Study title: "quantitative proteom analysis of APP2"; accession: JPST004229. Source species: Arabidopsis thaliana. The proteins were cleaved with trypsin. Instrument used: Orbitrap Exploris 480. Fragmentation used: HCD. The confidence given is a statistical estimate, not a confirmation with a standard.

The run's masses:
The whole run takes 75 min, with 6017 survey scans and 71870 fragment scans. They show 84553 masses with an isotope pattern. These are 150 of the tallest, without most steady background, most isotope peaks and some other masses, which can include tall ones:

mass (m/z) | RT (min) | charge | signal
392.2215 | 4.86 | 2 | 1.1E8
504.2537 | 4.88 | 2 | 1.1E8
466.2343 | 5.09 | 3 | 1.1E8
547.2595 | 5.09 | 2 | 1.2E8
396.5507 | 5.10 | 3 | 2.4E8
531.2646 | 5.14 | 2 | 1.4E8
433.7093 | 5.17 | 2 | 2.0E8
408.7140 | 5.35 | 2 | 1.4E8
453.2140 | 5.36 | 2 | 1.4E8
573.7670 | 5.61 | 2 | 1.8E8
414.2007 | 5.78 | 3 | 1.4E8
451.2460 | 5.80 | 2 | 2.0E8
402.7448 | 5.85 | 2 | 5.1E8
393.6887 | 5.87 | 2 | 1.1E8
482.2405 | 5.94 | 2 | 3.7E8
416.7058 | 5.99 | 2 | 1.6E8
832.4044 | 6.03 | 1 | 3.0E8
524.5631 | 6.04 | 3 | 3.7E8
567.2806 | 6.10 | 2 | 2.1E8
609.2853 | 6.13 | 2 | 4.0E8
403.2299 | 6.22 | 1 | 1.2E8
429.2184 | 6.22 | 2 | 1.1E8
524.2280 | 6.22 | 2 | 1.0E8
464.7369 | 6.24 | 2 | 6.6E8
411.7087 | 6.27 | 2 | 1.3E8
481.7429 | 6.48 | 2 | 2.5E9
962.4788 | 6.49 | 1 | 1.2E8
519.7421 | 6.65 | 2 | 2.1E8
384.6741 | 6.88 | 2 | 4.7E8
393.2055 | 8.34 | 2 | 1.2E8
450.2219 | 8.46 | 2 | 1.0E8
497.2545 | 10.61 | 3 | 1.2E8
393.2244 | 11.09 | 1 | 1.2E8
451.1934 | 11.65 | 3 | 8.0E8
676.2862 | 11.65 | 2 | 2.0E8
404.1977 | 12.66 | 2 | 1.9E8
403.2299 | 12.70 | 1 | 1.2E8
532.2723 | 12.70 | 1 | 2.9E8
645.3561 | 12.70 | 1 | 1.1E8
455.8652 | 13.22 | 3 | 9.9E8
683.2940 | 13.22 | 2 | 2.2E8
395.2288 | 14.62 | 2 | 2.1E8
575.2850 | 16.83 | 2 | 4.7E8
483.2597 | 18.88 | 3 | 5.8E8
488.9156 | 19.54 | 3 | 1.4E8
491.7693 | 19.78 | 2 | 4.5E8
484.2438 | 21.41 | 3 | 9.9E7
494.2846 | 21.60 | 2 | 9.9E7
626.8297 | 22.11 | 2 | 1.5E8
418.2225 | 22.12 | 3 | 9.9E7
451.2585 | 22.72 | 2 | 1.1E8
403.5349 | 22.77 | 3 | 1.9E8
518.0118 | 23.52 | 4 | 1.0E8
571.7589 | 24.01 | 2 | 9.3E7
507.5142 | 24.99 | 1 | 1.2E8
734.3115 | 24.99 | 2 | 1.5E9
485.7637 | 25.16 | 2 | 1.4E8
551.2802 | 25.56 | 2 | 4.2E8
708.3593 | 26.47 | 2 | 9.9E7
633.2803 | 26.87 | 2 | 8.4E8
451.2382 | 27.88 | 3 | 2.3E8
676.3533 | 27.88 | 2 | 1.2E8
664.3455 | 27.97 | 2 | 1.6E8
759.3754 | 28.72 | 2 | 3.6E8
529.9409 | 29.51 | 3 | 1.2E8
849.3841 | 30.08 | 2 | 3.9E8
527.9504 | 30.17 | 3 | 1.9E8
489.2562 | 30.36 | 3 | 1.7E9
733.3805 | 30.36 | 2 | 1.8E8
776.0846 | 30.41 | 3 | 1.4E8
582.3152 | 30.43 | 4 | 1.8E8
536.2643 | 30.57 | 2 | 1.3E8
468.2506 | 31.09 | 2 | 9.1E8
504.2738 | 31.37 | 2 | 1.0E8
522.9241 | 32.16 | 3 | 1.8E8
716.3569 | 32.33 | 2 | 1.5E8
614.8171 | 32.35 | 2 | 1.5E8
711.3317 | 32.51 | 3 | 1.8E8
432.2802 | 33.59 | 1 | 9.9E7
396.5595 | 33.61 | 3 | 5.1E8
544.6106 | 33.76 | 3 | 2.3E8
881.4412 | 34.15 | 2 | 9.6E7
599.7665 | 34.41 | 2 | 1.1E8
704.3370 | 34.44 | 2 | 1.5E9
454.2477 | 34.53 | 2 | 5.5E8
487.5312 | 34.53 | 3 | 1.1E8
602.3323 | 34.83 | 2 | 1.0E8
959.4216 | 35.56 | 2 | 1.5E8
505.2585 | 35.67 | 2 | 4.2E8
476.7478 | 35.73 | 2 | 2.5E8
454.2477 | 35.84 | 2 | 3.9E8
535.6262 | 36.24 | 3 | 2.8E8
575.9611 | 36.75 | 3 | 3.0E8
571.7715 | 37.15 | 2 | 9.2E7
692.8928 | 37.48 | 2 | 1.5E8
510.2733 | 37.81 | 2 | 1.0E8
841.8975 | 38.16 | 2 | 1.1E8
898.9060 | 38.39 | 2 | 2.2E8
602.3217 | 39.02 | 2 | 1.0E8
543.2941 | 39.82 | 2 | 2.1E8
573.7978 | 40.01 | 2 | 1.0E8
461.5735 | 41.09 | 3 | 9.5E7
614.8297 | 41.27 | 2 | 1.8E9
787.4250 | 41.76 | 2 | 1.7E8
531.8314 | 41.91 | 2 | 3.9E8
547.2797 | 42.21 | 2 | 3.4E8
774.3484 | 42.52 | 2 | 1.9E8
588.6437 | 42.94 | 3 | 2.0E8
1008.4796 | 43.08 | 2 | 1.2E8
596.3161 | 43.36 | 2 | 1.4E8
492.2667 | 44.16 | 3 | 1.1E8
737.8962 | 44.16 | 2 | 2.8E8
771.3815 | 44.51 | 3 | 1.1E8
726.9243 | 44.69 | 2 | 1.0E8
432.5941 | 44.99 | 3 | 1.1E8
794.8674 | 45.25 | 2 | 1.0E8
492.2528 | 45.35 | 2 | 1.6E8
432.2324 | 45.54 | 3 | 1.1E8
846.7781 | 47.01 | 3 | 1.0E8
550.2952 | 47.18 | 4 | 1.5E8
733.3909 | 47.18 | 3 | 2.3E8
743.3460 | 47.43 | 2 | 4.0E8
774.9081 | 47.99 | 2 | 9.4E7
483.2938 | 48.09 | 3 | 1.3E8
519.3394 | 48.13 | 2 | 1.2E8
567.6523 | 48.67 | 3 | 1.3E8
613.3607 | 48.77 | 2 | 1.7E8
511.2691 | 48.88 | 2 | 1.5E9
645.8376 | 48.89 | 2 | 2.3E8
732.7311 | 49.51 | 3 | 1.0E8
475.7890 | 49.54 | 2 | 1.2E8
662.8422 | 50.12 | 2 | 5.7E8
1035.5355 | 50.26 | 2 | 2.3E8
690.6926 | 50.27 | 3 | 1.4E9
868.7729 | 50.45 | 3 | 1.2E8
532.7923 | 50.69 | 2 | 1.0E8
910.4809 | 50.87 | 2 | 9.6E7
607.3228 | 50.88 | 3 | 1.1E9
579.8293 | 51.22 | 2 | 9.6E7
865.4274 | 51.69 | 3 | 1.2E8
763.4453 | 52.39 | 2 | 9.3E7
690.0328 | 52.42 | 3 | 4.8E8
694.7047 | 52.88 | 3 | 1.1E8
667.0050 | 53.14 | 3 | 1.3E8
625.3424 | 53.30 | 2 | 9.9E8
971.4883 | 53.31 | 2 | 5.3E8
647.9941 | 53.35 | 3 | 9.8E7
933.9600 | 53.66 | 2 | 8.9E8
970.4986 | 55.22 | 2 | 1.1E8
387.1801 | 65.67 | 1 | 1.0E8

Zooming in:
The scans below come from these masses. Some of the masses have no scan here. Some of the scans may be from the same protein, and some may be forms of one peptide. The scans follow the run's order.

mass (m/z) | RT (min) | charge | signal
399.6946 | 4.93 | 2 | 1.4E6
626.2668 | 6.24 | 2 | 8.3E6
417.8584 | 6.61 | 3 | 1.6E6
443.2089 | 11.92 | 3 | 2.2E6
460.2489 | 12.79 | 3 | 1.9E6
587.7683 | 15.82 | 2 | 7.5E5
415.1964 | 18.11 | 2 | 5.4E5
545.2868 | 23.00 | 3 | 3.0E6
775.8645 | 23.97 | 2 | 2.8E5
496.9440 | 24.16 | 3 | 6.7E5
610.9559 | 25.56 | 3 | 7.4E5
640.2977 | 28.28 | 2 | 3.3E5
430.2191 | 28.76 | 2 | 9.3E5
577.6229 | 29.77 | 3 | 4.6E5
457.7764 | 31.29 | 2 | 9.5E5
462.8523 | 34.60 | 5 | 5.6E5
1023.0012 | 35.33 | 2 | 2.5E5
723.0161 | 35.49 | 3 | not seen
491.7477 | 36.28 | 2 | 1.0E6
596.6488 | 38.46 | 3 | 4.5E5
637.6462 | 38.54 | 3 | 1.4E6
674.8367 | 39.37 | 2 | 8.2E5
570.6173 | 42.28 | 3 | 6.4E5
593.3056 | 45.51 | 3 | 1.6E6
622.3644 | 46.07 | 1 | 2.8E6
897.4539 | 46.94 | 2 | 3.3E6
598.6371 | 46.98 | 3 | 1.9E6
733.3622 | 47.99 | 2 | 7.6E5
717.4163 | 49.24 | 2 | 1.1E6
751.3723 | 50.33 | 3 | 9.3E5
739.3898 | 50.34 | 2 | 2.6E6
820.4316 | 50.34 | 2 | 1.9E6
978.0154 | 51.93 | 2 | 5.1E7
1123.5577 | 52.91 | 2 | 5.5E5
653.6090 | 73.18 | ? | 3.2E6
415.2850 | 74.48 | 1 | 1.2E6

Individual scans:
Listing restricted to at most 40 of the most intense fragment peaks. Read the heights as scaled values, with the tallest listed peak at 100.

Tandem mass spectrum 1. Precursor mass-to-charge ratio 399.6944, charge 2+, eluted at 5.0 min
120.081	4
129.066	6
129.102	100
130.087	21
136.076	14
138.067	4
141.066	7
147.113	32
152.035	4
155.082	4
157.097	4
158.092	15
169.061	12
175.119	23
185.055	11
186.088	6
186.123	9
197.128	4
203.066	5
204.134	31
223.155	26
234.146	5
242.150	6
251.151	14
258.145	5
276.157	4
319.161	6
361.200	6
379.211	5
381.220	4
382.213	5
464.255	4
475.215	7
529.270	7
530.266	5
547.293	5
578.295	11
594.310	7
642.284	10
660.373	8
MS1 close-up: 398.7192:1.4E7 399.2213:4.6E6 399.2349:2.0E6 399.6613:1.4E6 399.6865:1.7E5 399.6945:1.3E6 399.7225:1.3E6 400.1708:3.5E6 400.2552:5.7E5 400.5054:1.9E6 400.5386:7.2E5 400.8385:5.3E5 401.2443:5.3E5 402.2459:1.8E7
Assignment: GVYM[+15.9949]NAK
Conf.: likely
From: Granule-bound starch synthase 1, chloroplastic/amyloplastic (GBSS1, Q9MAQ0), if the peptide is right
Fragment matches: 129.102 is a2; 130.087 is y1-NH3; 136.076 is imm Y; 147.113 is y1; 157.097 is b2; 578.295 is y5-CH4SO; 642.284 is y5

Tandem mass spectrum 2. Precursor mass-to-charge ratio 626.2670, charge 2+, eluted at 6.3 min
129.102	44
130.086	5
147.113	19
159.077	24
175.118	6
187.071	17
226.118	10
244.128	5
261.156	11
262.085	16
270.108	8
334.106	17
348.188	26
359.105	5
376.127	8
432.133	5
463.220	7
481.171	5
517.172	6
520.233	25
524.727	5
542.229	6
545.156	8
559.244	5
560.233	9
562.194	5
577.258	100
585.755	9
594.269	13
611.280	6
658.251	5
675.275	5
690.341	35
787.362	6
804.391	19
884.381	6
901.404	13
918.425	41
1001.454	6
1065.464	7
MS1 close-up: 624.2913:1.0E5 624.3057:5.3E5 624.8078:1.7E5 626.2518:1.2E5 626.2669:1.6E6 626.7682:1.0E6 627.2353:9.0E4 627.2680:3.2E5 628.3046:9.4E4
Assignment: DAM[+15.9949]NNLGGDSNK
Conf.: near certain
From: Aconitate hydratase 1 (ACO1, Q42560)
Fragment matches: 129.102 is y1-H2O; 130.086 is y1-NH3; 147.113 is y1; 159.077 is a2; 187.071 is b2; 244.128 is y2-NH3; 261.156 is y2; 262.085 is int. M[+15.9949]N; 270.108 is b3-CH4SO; 334.106 is b3; 348.188 is y3; 376.127 is int. M[+15.9949]NN; 463.220 is y4; 520.233 is y5; 524.727 is y10-NH3++; 559.244 is y6-H2O; 560.233 is y6-NH3; 562.194 is b5; 577.258 is y6; 594.269 is parent-CH4SO++; 611.280 is b6-CH4SO; 658.251 is b6-NH3; 675.275 is b6; 690.341 is y7; 787.362 is y8-NH3; 804.391 is y8; 901.404 is y9-NH3; 918.425 is y9; 1065.464 is y10

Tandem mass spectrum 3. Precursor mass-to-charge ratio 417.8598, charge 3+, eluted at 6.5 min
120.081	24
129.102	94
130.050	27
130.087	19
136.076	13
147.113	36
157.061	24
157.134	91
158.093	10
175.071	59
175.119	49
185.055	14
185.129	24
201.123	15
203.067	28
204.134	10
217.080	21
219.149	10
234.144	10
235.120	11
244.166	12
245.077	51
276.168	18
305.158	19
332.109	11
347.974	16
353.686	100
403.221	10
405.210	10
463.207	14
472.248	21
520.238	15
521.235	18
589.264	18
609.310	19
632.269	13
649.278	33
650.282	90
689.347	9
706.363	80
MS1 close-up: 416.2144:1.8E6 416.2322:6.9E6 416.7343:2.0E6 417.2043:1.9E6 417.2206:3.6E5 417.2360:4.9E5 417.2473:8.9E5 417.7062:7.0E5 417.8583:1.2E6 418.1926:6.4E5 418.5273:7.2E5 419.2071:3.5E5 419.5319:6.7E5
Assignment: DSDEVPHNNPK
Conf.: near certain
From: Anaerobic nitrite reductase AHB2 (AHB2, O24521)
Fragment matches: 129.102 is y1-H2O; 130.087 is y1-NH3; 147.113 is y1; 175.071 is a2; 185.055 is b2-H2O; 203.067 is b2; 244.166 is y2; 305.158 is y5++; 332.109 is int. SDE; 353.686 is y6++; 403.221 is y7++; 463.207 is int. PHNN; 472.248 is y4; 609.310 is y5; 706.363 is y6

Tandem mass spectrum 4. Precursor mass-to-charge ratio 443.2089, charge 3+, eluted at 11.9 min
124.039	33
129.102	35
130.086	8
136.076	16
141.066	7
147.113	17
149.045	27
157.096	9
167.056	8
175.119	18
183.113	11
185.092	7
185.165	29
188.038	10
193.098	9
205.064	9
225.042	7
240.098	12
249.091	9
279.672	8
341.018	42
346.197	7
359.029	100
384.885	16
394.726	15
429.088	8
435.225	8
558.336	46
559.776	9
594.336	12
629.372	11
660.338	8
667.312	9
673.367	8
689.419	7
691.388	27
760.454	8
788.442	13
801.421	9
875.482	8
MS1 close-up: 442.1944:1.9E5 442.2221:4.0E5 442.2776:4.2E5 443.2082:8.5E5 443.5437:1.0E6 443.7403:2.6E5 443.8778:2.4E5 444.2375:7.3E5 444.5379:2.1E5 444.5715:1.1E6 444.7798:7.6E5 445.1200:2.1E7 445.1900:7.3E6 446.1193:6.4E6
Assignment: GM[+15.9949]TM[+15.9949]SPPGPHGVK
Conf.: near certain
From: Aconitate hydratase 1 (ACO1, Q42560)
Fragment matches: 129.102 is y1-H2O; 130.086 is y1-NH3; 141.066 is b2-CH4SO; 147.113 is y1; 205.064 is b2; 346.197 is y7++; 394.726 is y8++; 594.336 is y6; 691.388 is y7; 788.442 is y8

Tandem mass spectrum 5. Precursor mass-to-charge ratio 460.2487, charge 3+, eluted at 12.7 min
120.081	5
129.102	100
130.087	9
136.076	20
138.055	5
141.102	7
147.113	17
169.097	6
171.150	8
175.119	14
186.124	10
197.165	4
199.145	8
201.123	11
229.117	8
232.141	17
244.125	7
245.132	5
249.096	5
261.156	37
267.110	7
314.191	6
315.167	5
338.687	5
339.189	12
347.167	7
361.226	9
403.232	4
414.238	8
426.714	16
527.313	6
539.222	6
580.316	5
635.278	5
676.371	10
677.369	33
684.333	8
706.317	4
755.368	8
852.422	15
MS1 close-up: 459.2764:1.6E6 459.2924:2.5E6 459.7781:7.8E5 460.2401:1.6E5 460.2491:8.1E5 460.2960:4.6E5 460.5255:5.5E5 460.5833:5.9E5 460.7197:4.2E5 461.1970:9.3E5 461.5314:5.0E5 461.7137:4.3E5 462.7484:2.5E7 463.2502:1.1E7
Assignment: GKEVIPAEEHAAK
Conf.: near certain
From: At1g21440 (At1g21440, Q501F7)
Fragment matches: 129.102 is y1-H2O; 130.087 is y1-NH3; 147.113 is y1; 169.097 is b2-NH3; 186.124 is b2; 201.123 is y2-NH3; 315.167 is b3; 414.238 is b4; 426.714 is y8++; 635.278 is int. PAEEHA; 684.333 is y6; 755.368 is y7; 852.422 is y8

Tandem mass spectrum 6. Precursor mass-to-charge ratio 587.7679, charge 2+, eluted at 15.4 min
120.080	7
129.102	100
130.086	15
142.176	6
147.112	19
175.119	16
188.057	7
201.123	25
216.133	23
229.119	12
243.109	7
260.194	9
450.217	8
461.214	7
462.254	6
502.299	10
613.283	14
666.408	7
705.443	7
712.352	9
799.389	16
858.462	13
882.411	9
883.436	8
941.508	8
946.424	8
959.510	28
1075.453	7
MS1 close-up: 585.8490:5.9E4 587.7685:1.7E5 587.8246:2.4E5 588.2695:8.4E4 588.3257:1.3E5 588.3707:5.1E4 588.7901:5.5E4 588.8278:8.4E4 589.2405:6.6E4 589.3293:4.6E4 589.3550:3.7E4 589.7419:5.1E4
Assignment: VEM[+15.9949]SVYDSTK
Conf.: near certain
From: Translation initiation factor IF-1, chloroplastic (At4g11175, O82499)
Fragment matches: 129.102 is y1-H2O; 130.086 is y1-NH3; 147.112 is y1; 201.123 is a2; 229.119 is b2; 450.217 is y4; 613.283 is y5; 712.352 is y6; 799.389 is y7; 946.424 is y8; 1075.453 is y9

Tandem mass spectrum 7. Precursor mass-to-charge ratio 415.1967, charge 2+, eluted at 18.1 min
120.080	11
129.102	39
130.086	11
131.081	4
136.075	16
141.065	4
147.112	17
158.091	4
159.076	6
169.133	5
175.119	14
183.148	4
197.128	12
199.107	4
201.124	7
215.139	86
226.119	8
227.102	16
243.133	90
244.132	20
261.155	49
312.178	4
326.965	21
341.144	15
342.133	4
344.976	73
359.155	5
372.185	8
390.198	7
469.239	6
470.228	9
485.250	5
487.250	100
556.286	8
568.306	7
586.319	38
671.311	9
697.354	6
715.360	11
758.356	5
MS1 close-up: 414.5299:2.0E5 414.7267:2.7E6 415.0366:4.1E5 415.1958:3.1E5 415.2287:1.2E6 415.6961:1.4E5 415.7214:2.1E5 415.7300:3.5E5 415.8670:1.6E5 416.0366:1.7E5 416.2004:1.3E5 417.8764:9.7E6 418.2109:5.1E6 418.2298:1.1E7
Assignment: ASDAFYR
Conf.: very likely
From: Hypersensitive-induced response protein 3 (HIR3, Q9SRH6)
Fragment matches: 120.080 is imm F; 131.081 is a2; 136.075 is imm Y; 141.065 is b2-H2O; 158.091 is y1-NH3; 159.076 is b2; 175.119 is y1; 485.250 is y3; 556.286 is y4; 671.311 is y5

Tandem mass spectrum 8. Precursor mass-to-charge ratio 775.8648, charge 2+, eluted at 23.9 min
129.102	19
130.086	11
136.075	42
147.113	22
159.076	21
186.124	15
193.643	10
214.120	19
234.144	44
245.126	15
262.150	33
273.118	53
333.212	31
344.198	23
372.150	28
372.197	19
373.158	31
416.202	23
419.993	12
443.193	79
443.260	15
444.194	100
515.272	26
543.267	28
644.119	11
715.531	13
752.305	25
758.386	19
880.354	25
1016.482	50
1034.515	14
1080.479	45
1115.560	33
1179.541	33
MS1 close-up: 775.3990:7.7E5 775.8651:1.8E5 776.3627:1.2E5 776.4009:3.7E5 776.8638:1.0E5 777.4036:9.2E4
Assignment: SANVVSIQGM[+15.9949]NGDSR
Conf.: near certain
From: Protein TOPLESS (TPL, Q94AI7)
Fragment matches: 159.076 is b2; 245.126 is a3; 262.150 is y2; 273.118 is b3; 752.305 is y7; 880.354 is y8; 1080.479 is y10; 1179.541 is y11

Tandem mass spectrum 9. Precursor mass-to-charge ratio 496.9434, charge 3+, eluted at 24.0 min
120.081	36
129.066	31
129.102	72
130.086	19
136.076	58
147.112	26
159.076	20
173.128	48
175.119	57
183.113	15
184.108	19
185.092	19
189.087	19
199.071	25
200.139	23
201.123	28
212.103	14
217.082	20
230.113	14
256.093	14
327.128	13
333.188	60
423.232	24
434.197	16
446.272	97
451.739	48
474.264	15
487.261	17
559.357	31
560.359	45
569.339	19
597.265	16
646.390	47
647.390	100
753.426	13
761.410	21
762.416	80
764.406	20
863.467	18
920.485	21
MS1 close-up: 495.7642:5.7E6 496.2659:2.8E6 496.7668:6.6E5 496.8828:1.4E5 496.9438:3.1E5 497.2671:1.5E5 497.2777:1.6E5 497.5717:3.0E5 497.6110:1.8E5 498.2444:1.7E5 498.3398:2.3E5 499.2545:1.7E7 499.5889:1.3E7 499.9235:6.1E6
Assignment: QTSPKPPPSPSPLR
Conf.: very likely
From: UDP-glucuronic acid decarboxylase 5 (UXS5, Q9SN95)
Fragment matches: 175.119 is y1; 212.103 is b2-H2O; 230.113 is b2; 451.739 is b9-H2O++; 474.264 is y9++; 569.339 is y5; 753.426 is y7; 920.485 is b9

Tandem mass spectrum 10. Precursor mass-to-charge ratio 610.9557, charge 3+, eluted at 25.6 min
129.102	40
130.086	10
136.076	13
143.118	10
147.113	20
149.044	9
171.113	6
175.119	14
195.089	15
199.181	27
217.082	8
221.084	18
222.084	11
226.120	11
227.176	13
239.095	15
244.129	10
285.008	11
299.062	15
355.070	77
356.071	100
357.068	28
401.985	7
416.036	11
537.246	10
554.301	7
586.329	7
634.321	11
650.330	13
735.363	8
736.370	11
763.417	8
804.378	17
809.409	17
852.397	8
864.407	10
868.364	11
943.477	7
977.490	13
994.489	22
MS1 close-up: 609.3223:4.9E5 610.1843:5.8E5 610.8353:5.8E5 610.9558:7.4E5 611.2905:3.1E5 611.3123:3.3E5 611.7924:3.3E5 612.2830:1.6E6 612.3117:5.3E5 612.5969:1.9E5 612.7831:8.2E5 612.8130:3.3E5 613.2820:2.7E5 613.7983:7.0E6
Assignment: GLGLHEEVQPSM[+15.9949]DSSTK
Conf.: very likely
From: ATP-dependent zinc metalloprotease FTSH 4, mitochondrial (FTSH4, O80983)
Fragment matches: 129.102 is y1-H2O; 130.086 is y1-NH3; 143.118 is a2; 147.113 is y1; 171.113 is b2; 537.246 is y5; 736.370 is b7; 868.364 is y8
Looks chimeric with: DKIETPDQFK, 2+, precursor 610.81. Ions: 244.129 is b2; 634.321 is y5; 735.363 is y6; 864.407 is y7; 977.490 is y8

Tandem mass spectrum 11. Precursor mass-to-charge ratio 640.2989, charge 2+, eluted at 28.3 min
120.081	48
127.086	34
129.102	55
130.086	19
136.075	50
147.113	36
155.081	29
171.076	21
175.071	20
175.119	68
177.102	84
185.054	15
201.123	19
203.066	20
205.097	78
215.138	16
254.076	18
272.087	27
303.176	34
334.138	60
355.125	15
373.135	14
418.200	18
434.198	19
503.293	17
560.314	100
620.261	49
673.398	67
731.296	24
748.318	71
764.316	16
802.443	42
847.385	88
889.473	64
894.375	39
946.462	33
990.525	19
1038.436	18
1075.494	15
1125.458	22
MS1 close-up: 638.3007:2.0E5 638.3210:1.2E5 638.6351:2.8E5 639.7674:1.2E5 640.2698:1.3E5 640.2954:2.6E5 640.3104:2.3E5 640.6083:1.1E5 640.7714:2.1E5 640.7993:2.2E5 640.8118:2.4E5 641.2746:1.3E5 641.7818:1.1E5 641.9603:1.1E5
Assignment: GFEVVQSDDAGR
Conf.: near certain
From: F28C11.8 (Q9LQD2)
Fragment matches: 120.081 is imm F; 175.119 is y1; 177.102 is a2; 205.097 is b2; 303.176 is y3; 334.138 is b3; 418.200 is y4; 620.261 is y6; 731.296 is y7-NH3; 748.318 is y7; 847.385 is y8; 946.462 is y9; 1075.494 is y10
Looks chimeric with: DSSTSELGSAGLR, 2+, precursor 640.31. Ions: 203.066 is b2; 503.293 is y5; 560.314 is y6; 673.398 is y7; 802.443 is y8; 889.473 is y9

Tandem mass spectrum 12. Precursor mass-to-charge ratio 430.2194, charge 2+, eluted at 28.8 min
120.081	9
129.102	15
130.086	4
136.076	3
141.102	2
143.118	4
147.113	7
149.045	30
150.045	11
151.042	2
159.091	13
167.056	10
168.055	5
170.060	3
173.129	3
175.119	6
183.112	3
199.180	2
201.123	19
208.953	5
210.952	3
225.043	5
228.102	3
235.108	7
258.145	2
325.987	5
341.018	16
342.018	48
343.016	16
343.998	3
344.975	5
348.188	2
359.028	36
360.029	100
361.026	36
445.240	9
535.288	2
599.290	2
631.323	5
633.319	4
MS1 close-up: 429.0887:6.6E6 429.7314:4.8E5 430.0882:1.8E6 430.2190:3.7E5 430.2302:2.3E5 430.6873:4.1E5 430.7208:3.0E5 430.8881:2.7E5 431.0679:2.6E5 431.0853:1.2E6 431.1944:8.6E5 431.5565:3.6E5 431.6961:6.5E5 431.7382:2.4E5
Assignment: DIWPSNK
Conf.: very likely
From: Aconitate hydratase 1 (ACO1, Q42560)
Fragment matches: 129.102 is y1-H2O; 130.086 is y1-NH3; 147.113 is y1; 159.091 is imm W; 201.123 is a2; 348.188 is y3; 445.240 is y4; 631.323 is y5

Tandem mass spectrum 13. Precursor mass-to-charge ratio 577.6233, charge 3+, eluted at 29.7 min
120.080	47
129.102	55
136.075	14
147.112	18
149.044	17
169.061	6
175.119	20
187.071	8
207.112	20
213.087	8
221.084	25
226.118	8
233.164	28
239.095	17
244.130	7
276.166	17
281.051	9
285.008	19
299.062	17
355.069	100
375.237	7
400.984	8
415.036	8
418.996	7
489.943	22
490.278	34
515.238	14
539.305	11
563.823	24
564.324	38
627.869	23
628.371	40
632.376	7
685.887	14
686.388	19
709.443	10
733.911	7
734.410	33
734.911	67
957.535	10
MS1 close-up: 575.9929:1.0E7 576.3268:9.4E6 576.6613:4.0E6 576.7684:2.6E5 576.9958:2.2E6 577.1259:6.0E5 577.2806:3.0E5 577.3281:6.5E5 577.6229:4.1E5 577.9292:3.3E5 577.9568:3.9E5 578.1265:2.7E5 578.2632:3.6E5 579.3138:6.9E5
Assignment: EGGEASDKPIDSAVLSR
Conf.: very likely
From: Calcium-dependent protein kinase 9 (CPK9, Q38868) (or a close relative)
Fragment matches: 169.061 is b2-H2O; 175.119 is y1; 187.071 is b2; 375.237 is y3; 632.376 is y6; 957.535 is y9

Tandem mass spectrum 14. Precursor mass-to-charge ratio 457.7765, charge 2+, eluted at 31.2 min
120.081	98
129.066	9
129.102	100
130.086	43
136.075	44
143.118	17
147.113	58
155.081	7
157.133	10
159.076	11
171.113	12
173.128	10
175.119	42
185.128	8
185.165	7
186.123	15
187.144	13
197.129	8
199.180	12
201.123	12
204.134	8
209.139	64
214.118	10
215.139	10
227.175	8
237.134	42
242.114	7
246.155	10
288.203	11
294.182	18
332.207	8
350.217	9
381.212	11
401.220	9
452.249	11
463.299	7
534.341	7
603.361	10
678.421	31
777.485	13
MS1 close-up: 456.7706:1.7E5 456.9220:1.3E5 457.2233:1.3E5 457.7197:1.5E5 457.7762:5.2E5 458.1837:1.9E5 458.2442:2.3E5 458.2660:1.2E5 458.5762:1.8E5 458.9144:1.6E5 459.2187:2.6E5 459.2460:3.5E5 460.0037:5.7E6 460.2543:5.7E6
Assignment: HVLLASFK
Conf.: near certain
From: Stress-response A/B barrel domain-containing protein HS1 (HS1, Q9LUV2)
Fragment matches: 120.081 is imm F; 129.102 is y1-H2O; 130.086 is y1-NH3; 147.113 is y1; 157.133 is int. LA-CO; 159.076 is int. AS; 185.128 is int. LA; 199.180 is int. LL-CO; 209.139 is a2; 227.175 is int. LL; 237.134 is b2; 294.182 is y2; 332.207 is b3-H2O; 350.217 is b3; 381.212 is y3; 452.249 is y4; 463.299 is b4; 534.341 is b5; 603.361 is b6-H2O; 678.421 is y6; 777.485 is y7

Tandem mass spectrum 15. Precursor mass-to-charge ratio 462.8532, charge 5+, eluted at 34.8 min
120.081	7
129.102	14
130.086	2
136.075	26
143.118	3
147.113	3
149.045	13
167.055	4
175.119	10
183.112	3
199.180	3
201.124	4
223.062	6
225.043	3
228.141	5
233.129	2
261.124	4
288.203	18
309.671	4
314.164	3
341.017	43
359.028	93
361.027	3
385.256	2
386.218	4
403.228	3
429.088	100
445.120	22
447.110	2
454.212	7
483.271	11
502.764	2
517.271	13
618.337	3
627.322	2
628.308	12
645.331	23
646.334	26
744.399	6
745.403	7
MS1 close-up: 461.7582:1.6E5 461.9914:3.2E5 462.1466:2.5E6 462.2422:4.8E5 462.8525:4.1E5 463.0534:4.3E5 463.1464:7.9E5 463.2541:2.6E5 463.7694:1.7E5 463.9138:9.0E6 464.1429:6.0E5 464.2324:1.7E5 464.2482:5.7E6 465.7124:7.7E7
Assignment: unknown

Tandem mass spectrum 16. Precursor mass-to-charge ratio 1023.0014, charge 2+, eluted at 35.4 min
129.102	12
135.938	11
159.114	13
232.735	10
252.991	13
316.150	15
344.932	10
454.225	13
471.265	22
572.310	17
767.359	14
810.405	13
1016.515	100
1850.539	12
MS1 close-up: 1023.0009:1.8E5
Assignment: SVEVGVTNQDPPSYTPQAR
Conf.: toss-up
From: Calcium-dependent protein kinase 9 (CPK9, Q38868), if the peptide is right
Fragment matches: 159.114 is a2; 316.150 is b3; 454.225 is b5-H2O; 471.265 is y4; 572.310 is y5; 1016.515 is y9

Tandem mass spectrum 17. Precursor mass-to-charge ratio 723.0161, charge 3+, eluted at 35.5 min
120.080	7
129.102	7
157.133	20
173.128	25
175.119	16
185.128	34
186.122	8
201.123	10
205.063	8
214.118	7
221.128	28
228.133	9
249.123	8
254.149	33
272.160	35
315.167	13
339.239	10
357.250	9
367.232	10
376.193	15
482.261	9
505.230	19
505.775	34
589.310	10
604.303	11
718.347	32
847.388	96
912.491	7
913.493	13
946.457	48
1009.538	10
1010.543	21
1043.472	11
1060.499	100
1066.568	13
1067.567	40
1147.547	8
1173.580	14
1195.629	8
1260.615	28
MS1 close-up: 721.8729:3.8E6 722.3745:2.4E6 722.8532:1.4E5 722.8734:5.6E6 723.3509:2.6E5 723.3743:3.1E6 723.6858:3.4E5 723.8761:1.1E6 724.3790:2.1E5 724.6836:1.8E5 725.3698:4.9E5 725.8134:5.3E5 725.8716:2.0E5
Assignment: GM[+15.9949]ALGM[+15.9949]VSQLPDKDETSISR
Conf.: toss-up
From: ATP-dependent zinc metalloprotease FTSH 4, mitochondrial (FTSH4, O80983), if the peptide is right
Fragment matches: 175.119 is y1; 205.063 is b2; 946.457 is y17++; 1147.547 is y10
Looks chimeric with: LASINVENVESNR, 2+, precursor 722.87. Ions: 185.128 is b2; 272.160 is b3; 376.193 is y3; 604.303 is y5; 718.347 is y6; 847.388 is y7; 1060.499 is y9; 1173.580 is y10; 1260.615 is y11

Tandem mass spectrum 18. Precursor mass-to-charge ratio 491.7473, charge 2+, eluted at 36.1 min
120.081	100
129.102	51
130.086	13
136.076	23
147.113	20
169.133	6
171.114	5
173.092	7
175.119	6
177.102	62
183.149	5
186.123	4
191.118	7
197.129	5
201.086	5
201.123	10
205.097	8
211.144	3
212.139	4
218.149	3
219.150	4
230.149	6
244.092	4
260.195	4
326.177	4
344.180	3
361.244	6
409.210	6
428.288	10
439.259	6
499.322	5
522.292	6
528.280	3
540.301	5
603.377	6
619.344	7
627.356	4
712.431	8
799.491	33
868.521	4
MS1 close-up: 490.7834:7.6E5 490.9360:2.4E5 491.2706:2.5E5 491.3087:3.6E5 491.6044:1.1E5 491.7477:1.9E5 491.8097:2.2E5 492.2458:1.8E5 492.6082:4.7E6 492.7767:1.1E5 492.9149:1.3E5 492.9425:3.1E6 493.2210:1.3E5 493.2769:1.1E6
Assignment: AEYPIFDK
Conf.: near certain
From: Probable phospholipid hydroperoxide glutathione peroxidase 6, mitochondrial (GPX6, O48646)
Fragment matches: 120.081 is imm F; 129.102 is y1-H2O; 130.086 is y1-NH3; 136.076 is imm Y; 147.113 is y1; 173.092 is a2; 201.086 is b2; 409.210 is y3; 522.292 is y4; 619.344 is y5
Looks chimeric with: LGVNVAPIAK, 2+, precursor 491.31. Ions: 171.114 is b2; 218.149 is y2; 428.288 is y4; 499.322 is y5; 712.431 is y7; 868.521 is y9

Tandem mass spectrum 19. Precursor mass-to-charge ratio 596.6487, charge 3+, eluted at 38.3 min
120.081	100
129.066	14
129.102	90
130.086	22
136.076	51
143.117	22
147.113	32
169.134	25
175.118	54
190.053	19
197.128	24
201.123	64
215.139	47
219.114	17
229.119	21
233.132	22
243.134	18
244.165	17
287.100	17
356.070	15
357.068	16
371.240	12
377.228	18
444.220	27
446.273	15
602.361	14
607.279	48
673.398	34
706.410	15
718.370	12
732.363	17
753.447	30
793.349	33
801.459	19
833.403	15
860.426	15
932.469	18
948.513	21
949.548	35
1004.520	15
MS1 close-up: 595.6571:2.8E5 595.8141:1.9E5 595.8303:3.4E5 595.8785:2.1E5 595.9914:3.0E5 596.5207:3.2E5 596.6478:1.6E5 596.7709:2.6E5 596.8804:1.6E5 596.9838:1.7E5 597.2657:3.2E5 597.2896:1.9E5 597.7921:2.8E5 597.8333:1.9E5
Assignment: KEM[+15.9949]DLVPSGQQLSLAR
Conf.: toss-up
From: Ferritin-3, chloroplastic (FER3, Q9LYN2), if the peptide is right
Fragment matches: 175.118 is y1; 446.273 is y4; 732.363 is b6

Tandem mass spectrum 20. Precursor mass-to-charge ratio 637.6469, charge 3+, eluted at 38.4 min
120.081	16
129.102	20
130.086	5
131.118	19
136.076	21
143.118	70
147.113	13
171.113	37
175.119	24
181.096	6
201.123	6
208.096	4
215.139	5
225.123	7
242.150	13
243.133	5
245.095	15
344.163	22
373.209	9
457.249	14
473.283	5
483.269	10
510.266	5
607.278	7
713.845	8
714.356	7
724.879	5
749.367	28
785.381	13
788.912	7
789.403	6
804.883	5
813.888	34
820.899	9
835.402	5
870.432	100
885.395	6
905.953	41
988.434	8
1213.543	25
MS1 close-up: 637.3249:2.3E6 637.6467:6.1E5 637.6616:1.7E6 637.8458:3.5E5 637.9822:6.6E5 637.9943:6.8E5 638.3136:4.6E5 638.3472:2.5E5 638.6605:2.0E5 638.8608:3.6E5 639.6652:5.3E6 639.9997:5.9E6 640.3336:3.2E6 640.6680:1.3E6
Assignment: LQPM[+15.9949]VLPQSEFDHPEK
Conf.: very likely
From: Ferritin-3, chloroplastic (FER3, Q9LYN2)
Fragment matches: 120.081 is imm F; 129.102 is y1-H2O; 130.086 is y1-NH3; 147.113 is y1; 225.123 is b2-NH3; 242.150 is b2; 373.209 is y3; 510.266 is y4; 607.278 is y10++; 835.402 is y14++; 988.434 is y8; 1213.543 is y10

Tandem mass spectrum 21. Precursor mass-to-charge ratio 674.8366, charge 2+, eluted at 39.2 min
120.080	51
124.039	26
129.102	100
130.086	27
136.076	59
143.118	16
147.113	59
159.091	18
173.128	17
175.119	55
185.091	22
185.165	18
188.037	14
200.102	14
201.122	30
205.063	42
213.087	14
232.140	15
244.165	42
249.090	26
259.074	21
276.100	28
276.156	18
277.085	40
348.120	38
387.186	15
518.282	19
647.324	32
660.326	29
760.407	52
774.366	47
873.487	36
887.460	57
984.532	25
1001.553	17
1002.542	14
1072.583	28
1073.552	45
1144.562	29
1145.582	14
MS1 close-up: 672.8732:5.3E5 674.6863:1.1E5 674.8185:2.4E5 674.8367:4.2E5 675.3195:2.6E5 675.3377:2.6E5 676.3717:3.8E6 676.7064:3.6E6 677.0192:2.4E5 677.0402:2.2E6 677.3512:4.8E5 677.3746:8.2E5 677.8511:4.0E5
Assignment: M[+15.9949]EAQILELEEK
Conf.: near certain
From: Granule-bound starch synthase 1, chloroplastic/amyloplastic (GBSS1, Q9MAQ0)
Fragment matches: 129.102 is y1-H2O; 130.086 is y1-NH3; 147.113 is y1; 213.087 is b2-CH4SO; 249.090 is a2; 259.074 is b2-H2O; 276.156 is y2; 277.085 is b2; 348.120 is b3; 387.186 is y3-H2O; 518.282 is y4; 647.324 is y5; 760.407 is y6; 873.487 is y7; 984.532 is y8-NH3; 1001.553 is y8; 1072.583 is y9

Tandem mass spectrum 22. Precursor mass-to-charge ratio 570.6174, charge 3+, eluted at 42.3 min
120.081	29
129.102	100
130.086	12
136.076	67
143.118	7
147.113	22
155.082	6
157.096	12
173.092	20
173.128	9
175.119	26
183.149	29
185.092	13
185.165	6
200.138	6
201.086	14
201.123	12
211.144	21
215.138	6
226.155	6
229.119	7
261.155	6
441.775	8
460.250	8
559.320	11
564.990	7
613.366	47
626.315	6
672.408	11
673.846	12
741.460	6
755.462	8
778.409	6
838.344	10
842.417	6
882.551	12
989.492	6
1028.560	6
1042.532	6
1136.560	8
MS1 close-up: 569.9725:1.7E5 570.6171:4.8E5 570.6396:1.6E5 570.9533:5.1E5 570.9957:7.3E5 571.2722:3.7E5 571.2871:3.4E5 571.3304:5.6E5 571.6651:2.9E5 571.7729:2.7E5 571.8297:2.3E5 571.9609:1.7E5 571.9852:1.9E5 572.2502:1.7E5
Against scan 18, this peptide measures about 727.35 Da heavier. Shared peaks include scan 18's b2 and y1. Shifted by that mass: scan 18's y3 to 1136.560 (y10 here).
Assignment: AEYPIFDKVDVNGDK
Conf.: very likely
From: Probable phospholipid hydroperoxide glutathione peroxidase 6, mitochondrial (GPX6, O48646)
Fragment matches: 120.081 is imm F; 129.102 is y1-H2O; 130.086 is y1-NH3; 136.076 is imm Y; 147.113 is y1; 173.092 is a2; 201.086 is b2; 673.846 is y12++; 989.492 is y9; 1136.560 is y10

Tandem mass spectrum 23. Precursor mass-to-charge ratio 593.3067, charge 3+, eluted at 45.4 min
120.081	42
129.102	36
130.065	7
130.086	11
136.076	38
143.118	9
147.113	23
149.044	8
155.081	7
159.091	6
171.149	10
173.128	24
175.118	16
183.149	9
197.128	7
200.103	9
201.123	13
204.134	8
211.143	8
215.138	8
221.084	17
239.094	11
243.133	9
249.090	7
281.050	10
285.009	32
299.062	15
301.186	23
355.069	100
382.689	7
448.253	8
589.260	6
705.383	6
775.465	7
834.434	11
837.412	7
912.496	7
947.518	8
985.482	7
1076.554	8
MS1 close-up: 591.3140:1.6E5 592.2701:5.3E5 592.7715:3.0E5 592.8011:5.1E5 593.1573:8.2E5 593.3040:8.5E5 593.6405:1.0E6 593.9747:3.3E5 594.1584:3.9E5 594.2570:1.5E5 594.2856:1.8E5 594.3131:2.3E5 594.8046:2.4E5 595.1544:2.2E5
Compared with scan 21, the neutral mass is about 429.24 Da heavier. Shared peaks include scan 21's y1. Moved by the same mass: that scan's y2 to 705.383 (y6 here), y4 to 947.518 (y8 here), y5 to 1076.554 (y9 here).
Assignment: M[+15.9949]EAQILELEEKFPGK
Conf.: near certain
From: Granule-bound starch synthase 1, chloroplastic/amyloplastic (GBSS1, Q9MAQ0)
Fragment matches: 120.081 is imm F; 129.102 is y1-H2O; 130.086 is y1-NH3; 147.113 is y1; 204.134 is y2; 249.090 is a2; 301.186 is y3; 448.253 is y4; 589.260 is b5; 705.383 is y6; 834.434 is y7; 947.518 is y8; 1076.554 is y9

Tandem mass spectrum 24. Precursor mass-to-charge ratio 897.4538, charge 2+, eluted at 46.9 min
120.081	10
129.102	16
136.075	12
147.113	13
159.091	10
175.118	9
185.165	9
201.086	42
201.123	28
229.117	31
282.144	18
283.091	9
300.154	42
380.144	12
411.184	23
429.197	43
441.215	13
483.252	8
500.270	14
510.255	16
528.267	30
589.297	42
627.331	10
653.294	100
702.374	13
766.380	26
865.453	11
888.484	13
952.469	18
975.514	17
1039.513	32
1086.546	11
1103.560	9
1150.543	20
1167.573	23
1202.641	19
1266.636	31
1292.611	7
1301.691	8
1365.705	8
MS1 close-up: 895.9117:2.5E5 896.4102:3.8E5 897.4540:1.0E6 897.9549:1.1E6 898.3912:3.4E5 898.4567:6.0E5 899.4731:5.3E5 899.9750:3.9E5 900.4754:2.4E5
Assignment: EVAEVVQSSVLPDM[+15.9949]FK
Conf.: near certain
From: Aconitate hydratase 1 (ACO1, Q42560)
Fragment matches: 120.081 is imm F; 129.102 is y1-H2O; 147.113 is y1; 201.086 is int. AE; 201.123 is a2; 229.117 is b2; 282.144 is b3-H2O; 300.154 is b3; 411.184 is b4-H2O; 429.197 is b4; 441.215 is y3; 500.270 is a5; 510.255 is b5-H2O; 528.267 is b5; 589.297 is y5-CH4SO; 627.331 is b6; 653.294 is y5; 766.380 is y6; 865.453 is y7; 888.484 is y8-CH4SO; 952.469 is y8; 975.514 is y9-CH4SO; 1039.513 is y9; 1150.543 is y10-NH3; 1167.573 is y10; 1202.641 is y11-CH4SO; 1266.636 is y11; 1365.705 is y12

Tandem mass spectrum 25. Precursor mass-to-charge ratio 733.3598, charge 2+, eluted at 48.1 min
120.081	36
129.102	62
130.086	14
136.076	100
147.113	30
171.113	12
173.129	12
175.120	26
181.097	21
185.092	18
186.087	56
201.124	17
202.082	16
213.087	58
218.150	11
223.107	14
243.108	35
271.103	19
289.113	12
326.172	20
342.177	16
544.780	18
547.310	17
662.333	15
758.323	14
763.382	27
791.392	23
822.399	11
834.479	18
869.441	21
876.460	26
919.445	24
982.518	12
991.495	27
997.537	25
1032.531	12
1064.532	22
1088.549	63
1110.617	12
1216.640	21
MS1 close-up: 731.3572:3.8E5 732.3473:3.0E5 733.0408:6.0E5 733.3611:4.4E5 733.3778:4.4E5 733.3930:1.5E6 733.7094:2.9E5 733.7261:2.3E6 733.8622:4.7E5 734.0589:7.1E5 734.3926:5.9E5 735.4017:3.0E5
Assignment: SNSILENAFEDVK
Conf.: very likely
From: Calcium-dependent protein kinase 9 (CPK9, Q38868)
Fragment matches: 120.081 is imm F; 129.102 is y1-H2O; 130.086 is y1-NH3; 147.113 is y1; 202.082 is b2; 271.103 is b3-H2O; 289.113 is b3; 822.399 is y7; 1064.532 is y9
Looks chimeric with: KKFETLSYLPDLTDSELAK, 3+, precursor 733.39. Ions: 218.150 is y2; 547.310 is y5; 662.333 is y6; 763.382 is y7; 991.495 is y9; 997.537 is b8; 1088.549 is y10; 1110.617 is b9

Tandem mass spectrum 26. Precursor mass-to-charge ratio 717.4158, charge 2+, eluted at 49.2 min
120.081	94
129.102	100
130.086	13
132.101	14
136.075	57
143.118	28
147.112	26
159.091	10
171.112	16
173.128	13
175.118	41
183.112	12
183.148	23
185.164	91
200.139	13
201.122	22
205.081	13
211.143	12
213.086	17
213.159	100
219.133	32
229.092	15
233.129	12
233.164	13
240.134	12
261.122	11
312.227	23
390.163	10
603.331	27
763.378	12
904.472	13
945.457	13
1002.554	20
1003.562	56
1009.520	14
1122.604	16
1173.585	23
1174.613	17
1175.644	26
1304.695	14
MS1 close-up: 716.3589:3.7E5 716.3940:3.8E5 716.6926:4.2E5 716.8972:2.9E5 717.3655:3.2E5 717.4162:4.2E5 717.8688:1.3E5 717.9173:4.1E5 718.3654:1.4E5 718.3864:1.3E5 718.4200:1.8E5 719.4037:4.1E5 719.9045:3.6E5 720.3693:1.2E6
Assignment: VLVIDYKPTSVSL
Conf.: near certain
From: Stress-response A/B barrel domain-containing protein HS1 (HS1, Q9LUV2)
Fragment matches: 132.101 is y1; 136.075 is imm Y; 185.164 is a2; 201.122 is y2-H2O; 213.159 is b2; 219.133 is y2; 312.227 is b3; 603.331 is y6; 1009.520 is y9; 1122.604 is y10

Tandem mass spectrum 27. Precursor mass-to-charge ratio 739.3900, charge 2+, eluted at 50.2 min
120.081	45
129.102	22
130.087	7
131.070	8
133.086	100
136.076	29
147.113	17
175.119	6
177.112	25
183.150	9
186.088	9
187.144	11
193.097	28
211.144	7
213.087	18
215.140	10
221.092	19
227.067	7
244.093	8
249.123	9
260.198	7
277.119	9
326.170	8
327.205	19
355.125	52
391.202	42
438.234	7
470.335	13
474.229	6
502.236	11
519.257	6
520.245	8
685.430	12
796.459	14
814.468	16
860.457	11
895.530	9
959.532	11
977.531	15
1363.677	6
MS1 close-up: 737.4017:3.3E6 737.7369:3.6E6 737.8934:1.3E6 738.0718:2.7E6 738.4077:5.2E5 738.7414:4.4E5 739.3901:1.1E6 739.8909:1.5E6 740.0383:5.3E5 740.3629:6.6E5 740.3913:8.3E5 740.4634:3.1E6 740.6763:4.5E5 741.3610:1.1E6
Assignment: GYANLVNLIEPM[+15.9949]K
Conf.: near certain
From: Stress-response A/B barrel domain-containing protein HS1 (HS1, Q9LUV2)
Fragment matches: 129.102 is y1-H2O; 130.087 is y1-NH3; 136.076 is imm Y; 147.113 is y1; 193.097 is a2; 221.092 is b2; 277.119 is y2-NH3; 327.205 is y3-CH4SO; 391.202 is y3; 502.236 is b5-NH3; 519.257 is b5; 520.245 is y4; 796.459 is y7-CH4SO; 860.457 is y7; 895.530 is y8-CH4SO; 959.532 is y8

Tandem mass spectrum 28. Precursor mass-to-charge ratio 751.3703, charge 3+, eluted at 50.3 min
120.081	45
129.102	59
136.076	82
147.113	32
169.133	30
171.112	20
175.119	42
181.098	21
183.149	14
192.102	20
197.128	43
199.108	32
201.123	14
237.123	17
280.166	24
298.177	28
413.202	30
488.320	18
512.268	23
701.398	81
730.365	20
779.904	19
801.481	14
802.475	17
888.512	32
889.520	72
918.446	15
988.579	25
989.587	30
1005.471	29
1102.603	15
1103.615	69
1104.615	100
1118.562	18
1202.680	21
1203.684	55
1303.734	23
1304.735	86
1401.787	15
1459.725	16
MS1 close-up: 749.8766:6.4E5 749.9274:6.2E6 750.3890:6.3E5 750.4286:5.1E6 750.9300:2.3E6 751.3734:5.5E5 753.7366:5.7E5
Assignment: no confident match
Seems to contain ions of: VPTVDVSVVDLTVR, 2+, precursor 749.93. Ions: 175.119 is y1; 197.128 is b2; 298.177 is b3; 488.320 is y4; 512.268 is b5; 801.481 is y7; 888.512 is y8; 1102.603 is y10

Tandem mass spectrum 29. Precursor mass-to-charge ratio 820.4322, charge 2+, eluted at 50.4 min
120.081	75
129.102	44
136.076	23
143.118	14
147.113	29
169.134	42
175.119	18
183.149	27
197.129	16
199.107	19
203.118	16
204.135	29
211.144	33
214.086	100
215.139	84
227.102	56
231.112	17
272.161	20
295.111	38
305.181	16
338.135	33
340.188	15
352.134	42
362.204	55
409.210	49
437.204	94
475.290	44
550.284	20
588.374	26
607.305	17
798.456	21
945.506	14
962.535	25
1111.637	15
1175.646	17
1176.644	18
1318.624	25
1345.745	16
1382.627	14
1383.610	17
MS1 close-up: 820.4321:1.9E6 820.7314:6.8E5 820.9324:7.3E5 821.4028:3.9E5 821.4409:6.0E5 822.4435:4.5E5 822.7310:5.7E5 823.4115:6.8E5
Assignment: FM[+15.9949]GLNVQM[+15.9949]VILGTGK
Conf.: near certain
From: Granule-bound starch synthase 1, chloroplastic/amyloplastic (GBSS1, Q9MAQ0)
Fragment matches: 120.081 is imm F; 129.102 is y1-H2O; 147.113 is y1; 204.135 is y2; 231.112 is b2-CH4SO; 272.161 is int. LGT; 295.111 is b2; 305.181 is y3; 352.134 is b3; 362.204 is y4; 475.290 is y5; 588.374 is y6; 945.506 is y9-NH3; 962.535 is y9; 1175.646 is y11; 1176.644 is y11 M+1; 1345.745 is y13

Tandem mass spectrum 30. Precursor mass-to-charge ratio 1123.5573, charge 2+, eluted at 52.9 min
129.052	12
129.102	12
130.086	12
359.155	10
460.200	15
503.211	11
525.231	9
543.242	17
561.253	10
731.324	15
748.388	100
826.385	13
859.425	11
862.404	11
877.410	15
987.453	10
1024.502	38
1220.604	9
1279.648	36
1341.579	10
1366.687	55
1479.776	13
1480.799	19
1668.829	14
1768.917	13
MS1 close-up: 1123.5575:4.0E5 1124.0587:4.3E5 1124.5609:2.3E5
Assignment: SSTTTTSTLSGVVFEPFEEVK
Conf.: very likely
From: Ferritin-3, chloroplastic (FER3, Q9LYN2)
Fragment matches: 129.102 is y1-H2O; 130.086 is y1-NH3; 359.155 is b4-H2O; 460.200 is b5-H2O; 503.211 is int. EPFE; 561.253 is b6-H2O; 748.388 is y6; 859.425 is y7-H2O; 1024.502 is y8; 1279.648 is y11; 1366.687 is y12; 1479.776 is y13; 1768.917 is y16

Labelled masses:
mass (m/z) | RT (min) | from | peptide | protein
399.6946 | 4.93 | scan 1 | GVYM[+15.9949]NAK (uncertain) | GBSS1, if the peptide is right
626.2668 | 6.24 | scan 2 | DAM[+15.9949]NNLGGDSNK | ACO1
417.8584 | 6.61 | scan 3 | DSDEVPHNNPK | AHB2
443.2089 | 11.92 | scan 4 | GM[+15.9949]TM[+15.9949]SPPGPHGVK | ACO1
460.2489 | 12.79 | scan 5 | GKEVIPAEEHAAK | At1g21440 (Q501F7)
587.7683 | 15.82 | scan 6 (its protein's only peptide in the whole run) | VEM[+15.9949]SVYDSTK | At4g11175 (rests on one peptide)
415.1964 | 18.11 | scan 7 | ASDAFYR | HIR3
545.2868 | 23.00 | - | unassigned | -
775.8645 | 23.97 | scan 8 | SANVVSIQGM[+15.9949]NGDSR | TPL
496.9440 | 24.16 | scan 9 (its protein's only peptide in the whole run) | QTSPKPPPSPSPLR | UXS5 (rests on one peptide)
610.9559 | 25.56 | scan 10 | GLGLHEEVQPSM[+15.9949]DSSTK | FTSH4
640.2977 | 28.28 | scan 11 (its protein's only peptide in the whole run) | GFEVVQSDDAGR | F28C11.8 (Q9LQD2) (rests on one peptide)
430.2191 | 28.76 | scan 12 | DIWPSNK | ACO1
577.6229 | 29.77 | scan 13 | EGGEASDKPIDSAVLSR | CPK9 (or a close relative)
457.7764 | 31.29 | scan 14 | HVLLASFK | HS1
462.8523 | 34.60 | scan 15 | unassigned | -
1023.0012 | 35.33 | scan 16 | SVEVGVTNQDPPSYTPQAR (uncertain) | CPK9, if the peptide is right
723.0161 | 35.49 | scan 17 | GM[+15.9949]ALGM[+15.9949]VSQLPDKDETSISR (only a guess) | FTSH4, if the peptide is right
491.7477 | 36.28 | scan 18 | AEYPIFDK | GPX6
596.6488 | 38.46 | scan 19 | KEM[+15.9949]DLVPSGQQLSLAR (uncertain) | FER3, if the peptide is right
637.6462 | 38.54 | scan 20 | LQPM[+15.9949]VLPQSEFDHPEK | FER3
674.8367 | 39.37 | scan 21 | M[+15.9949]EAQILELEEK | GBSS1
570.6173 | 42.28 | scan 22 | AEYPIFDKVDVNGDK | GPX6
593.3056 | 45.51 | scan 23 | M[+15.9949]EAQILELEEKFPGK | GBSS1
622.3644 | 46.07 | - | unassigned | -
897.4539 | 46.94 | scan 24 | EVAEVVQSSVLPDM[+15.9949]FK | ACO1
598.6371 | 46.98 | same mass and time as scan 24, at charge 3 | EVAEVVQSSVLPDM[+15.9949]FK | ACO1
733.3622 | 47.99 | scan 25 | SNSILENAFEDVK | CPK9
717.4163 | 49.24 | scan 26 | VLVIDYKPTSVSL | HS1
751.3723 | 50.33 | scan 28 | unassigned | -
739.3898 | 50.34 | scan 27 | GYANLVNLIEPM[+15.9949]K | HS1
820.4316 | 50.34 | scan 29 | FM[+15.9949]GLNVQM[+15.9949]VILGTGK | GBSS1
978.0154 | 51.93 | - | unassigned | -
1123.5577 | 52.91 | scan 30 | SSTTTTSTLSGVVFEPFEEVK | FER3
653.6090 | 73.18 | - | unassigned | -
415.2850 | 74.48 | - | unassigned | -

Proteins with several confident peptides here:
- Scans 2, 4, 12 and 24: 4 peptides of Aconitate hydratase 1 (ACO1, Q42560). These scans cover residues 106-117, 592-614 and 655-667 of its 898 residues.
- Scans 13 and 25: 2 peptides of Calcium-dependent protein kinase 9 (CPK9, Q38868). These scans cover residues 76-88 and 351-367 of its 541 residues. 1 of the peptides could also come from a close relative. Scan 16 may belong here too.
- Scans 14, 26 and 27: 3 peptides of Stress-response A/B barrel domain-containing protein HS1 (HS1, Q9LUV2). These scans cover residues 10-17, 31-43 and 97-109 of its 109 residues.
- Scans 18 and 22: 2 peptides of Probable phospholipid hydroperoxide glutathione peroxidase 6, mitochondrial (GPX6, O48646). These scans cover residues 158-172 of its 232 residues.
- Scans 20 and 30: 2 peptides of Ferritin-3, chloroplastic (FER3, Q9LYN2). These scans cover residues 52-72 and 161-176 of its 259 residues. Scan 19 may belong here too.
- Scans 21, 23 and 29: 3 peptides of Granule-bound starch synthase 1, chloroplastic/amyloplastic (GBSS1, Q9MAQ0). These scans cover residues 426-440 and 443-457 of its 610 residues. Scan 1 may belong here too.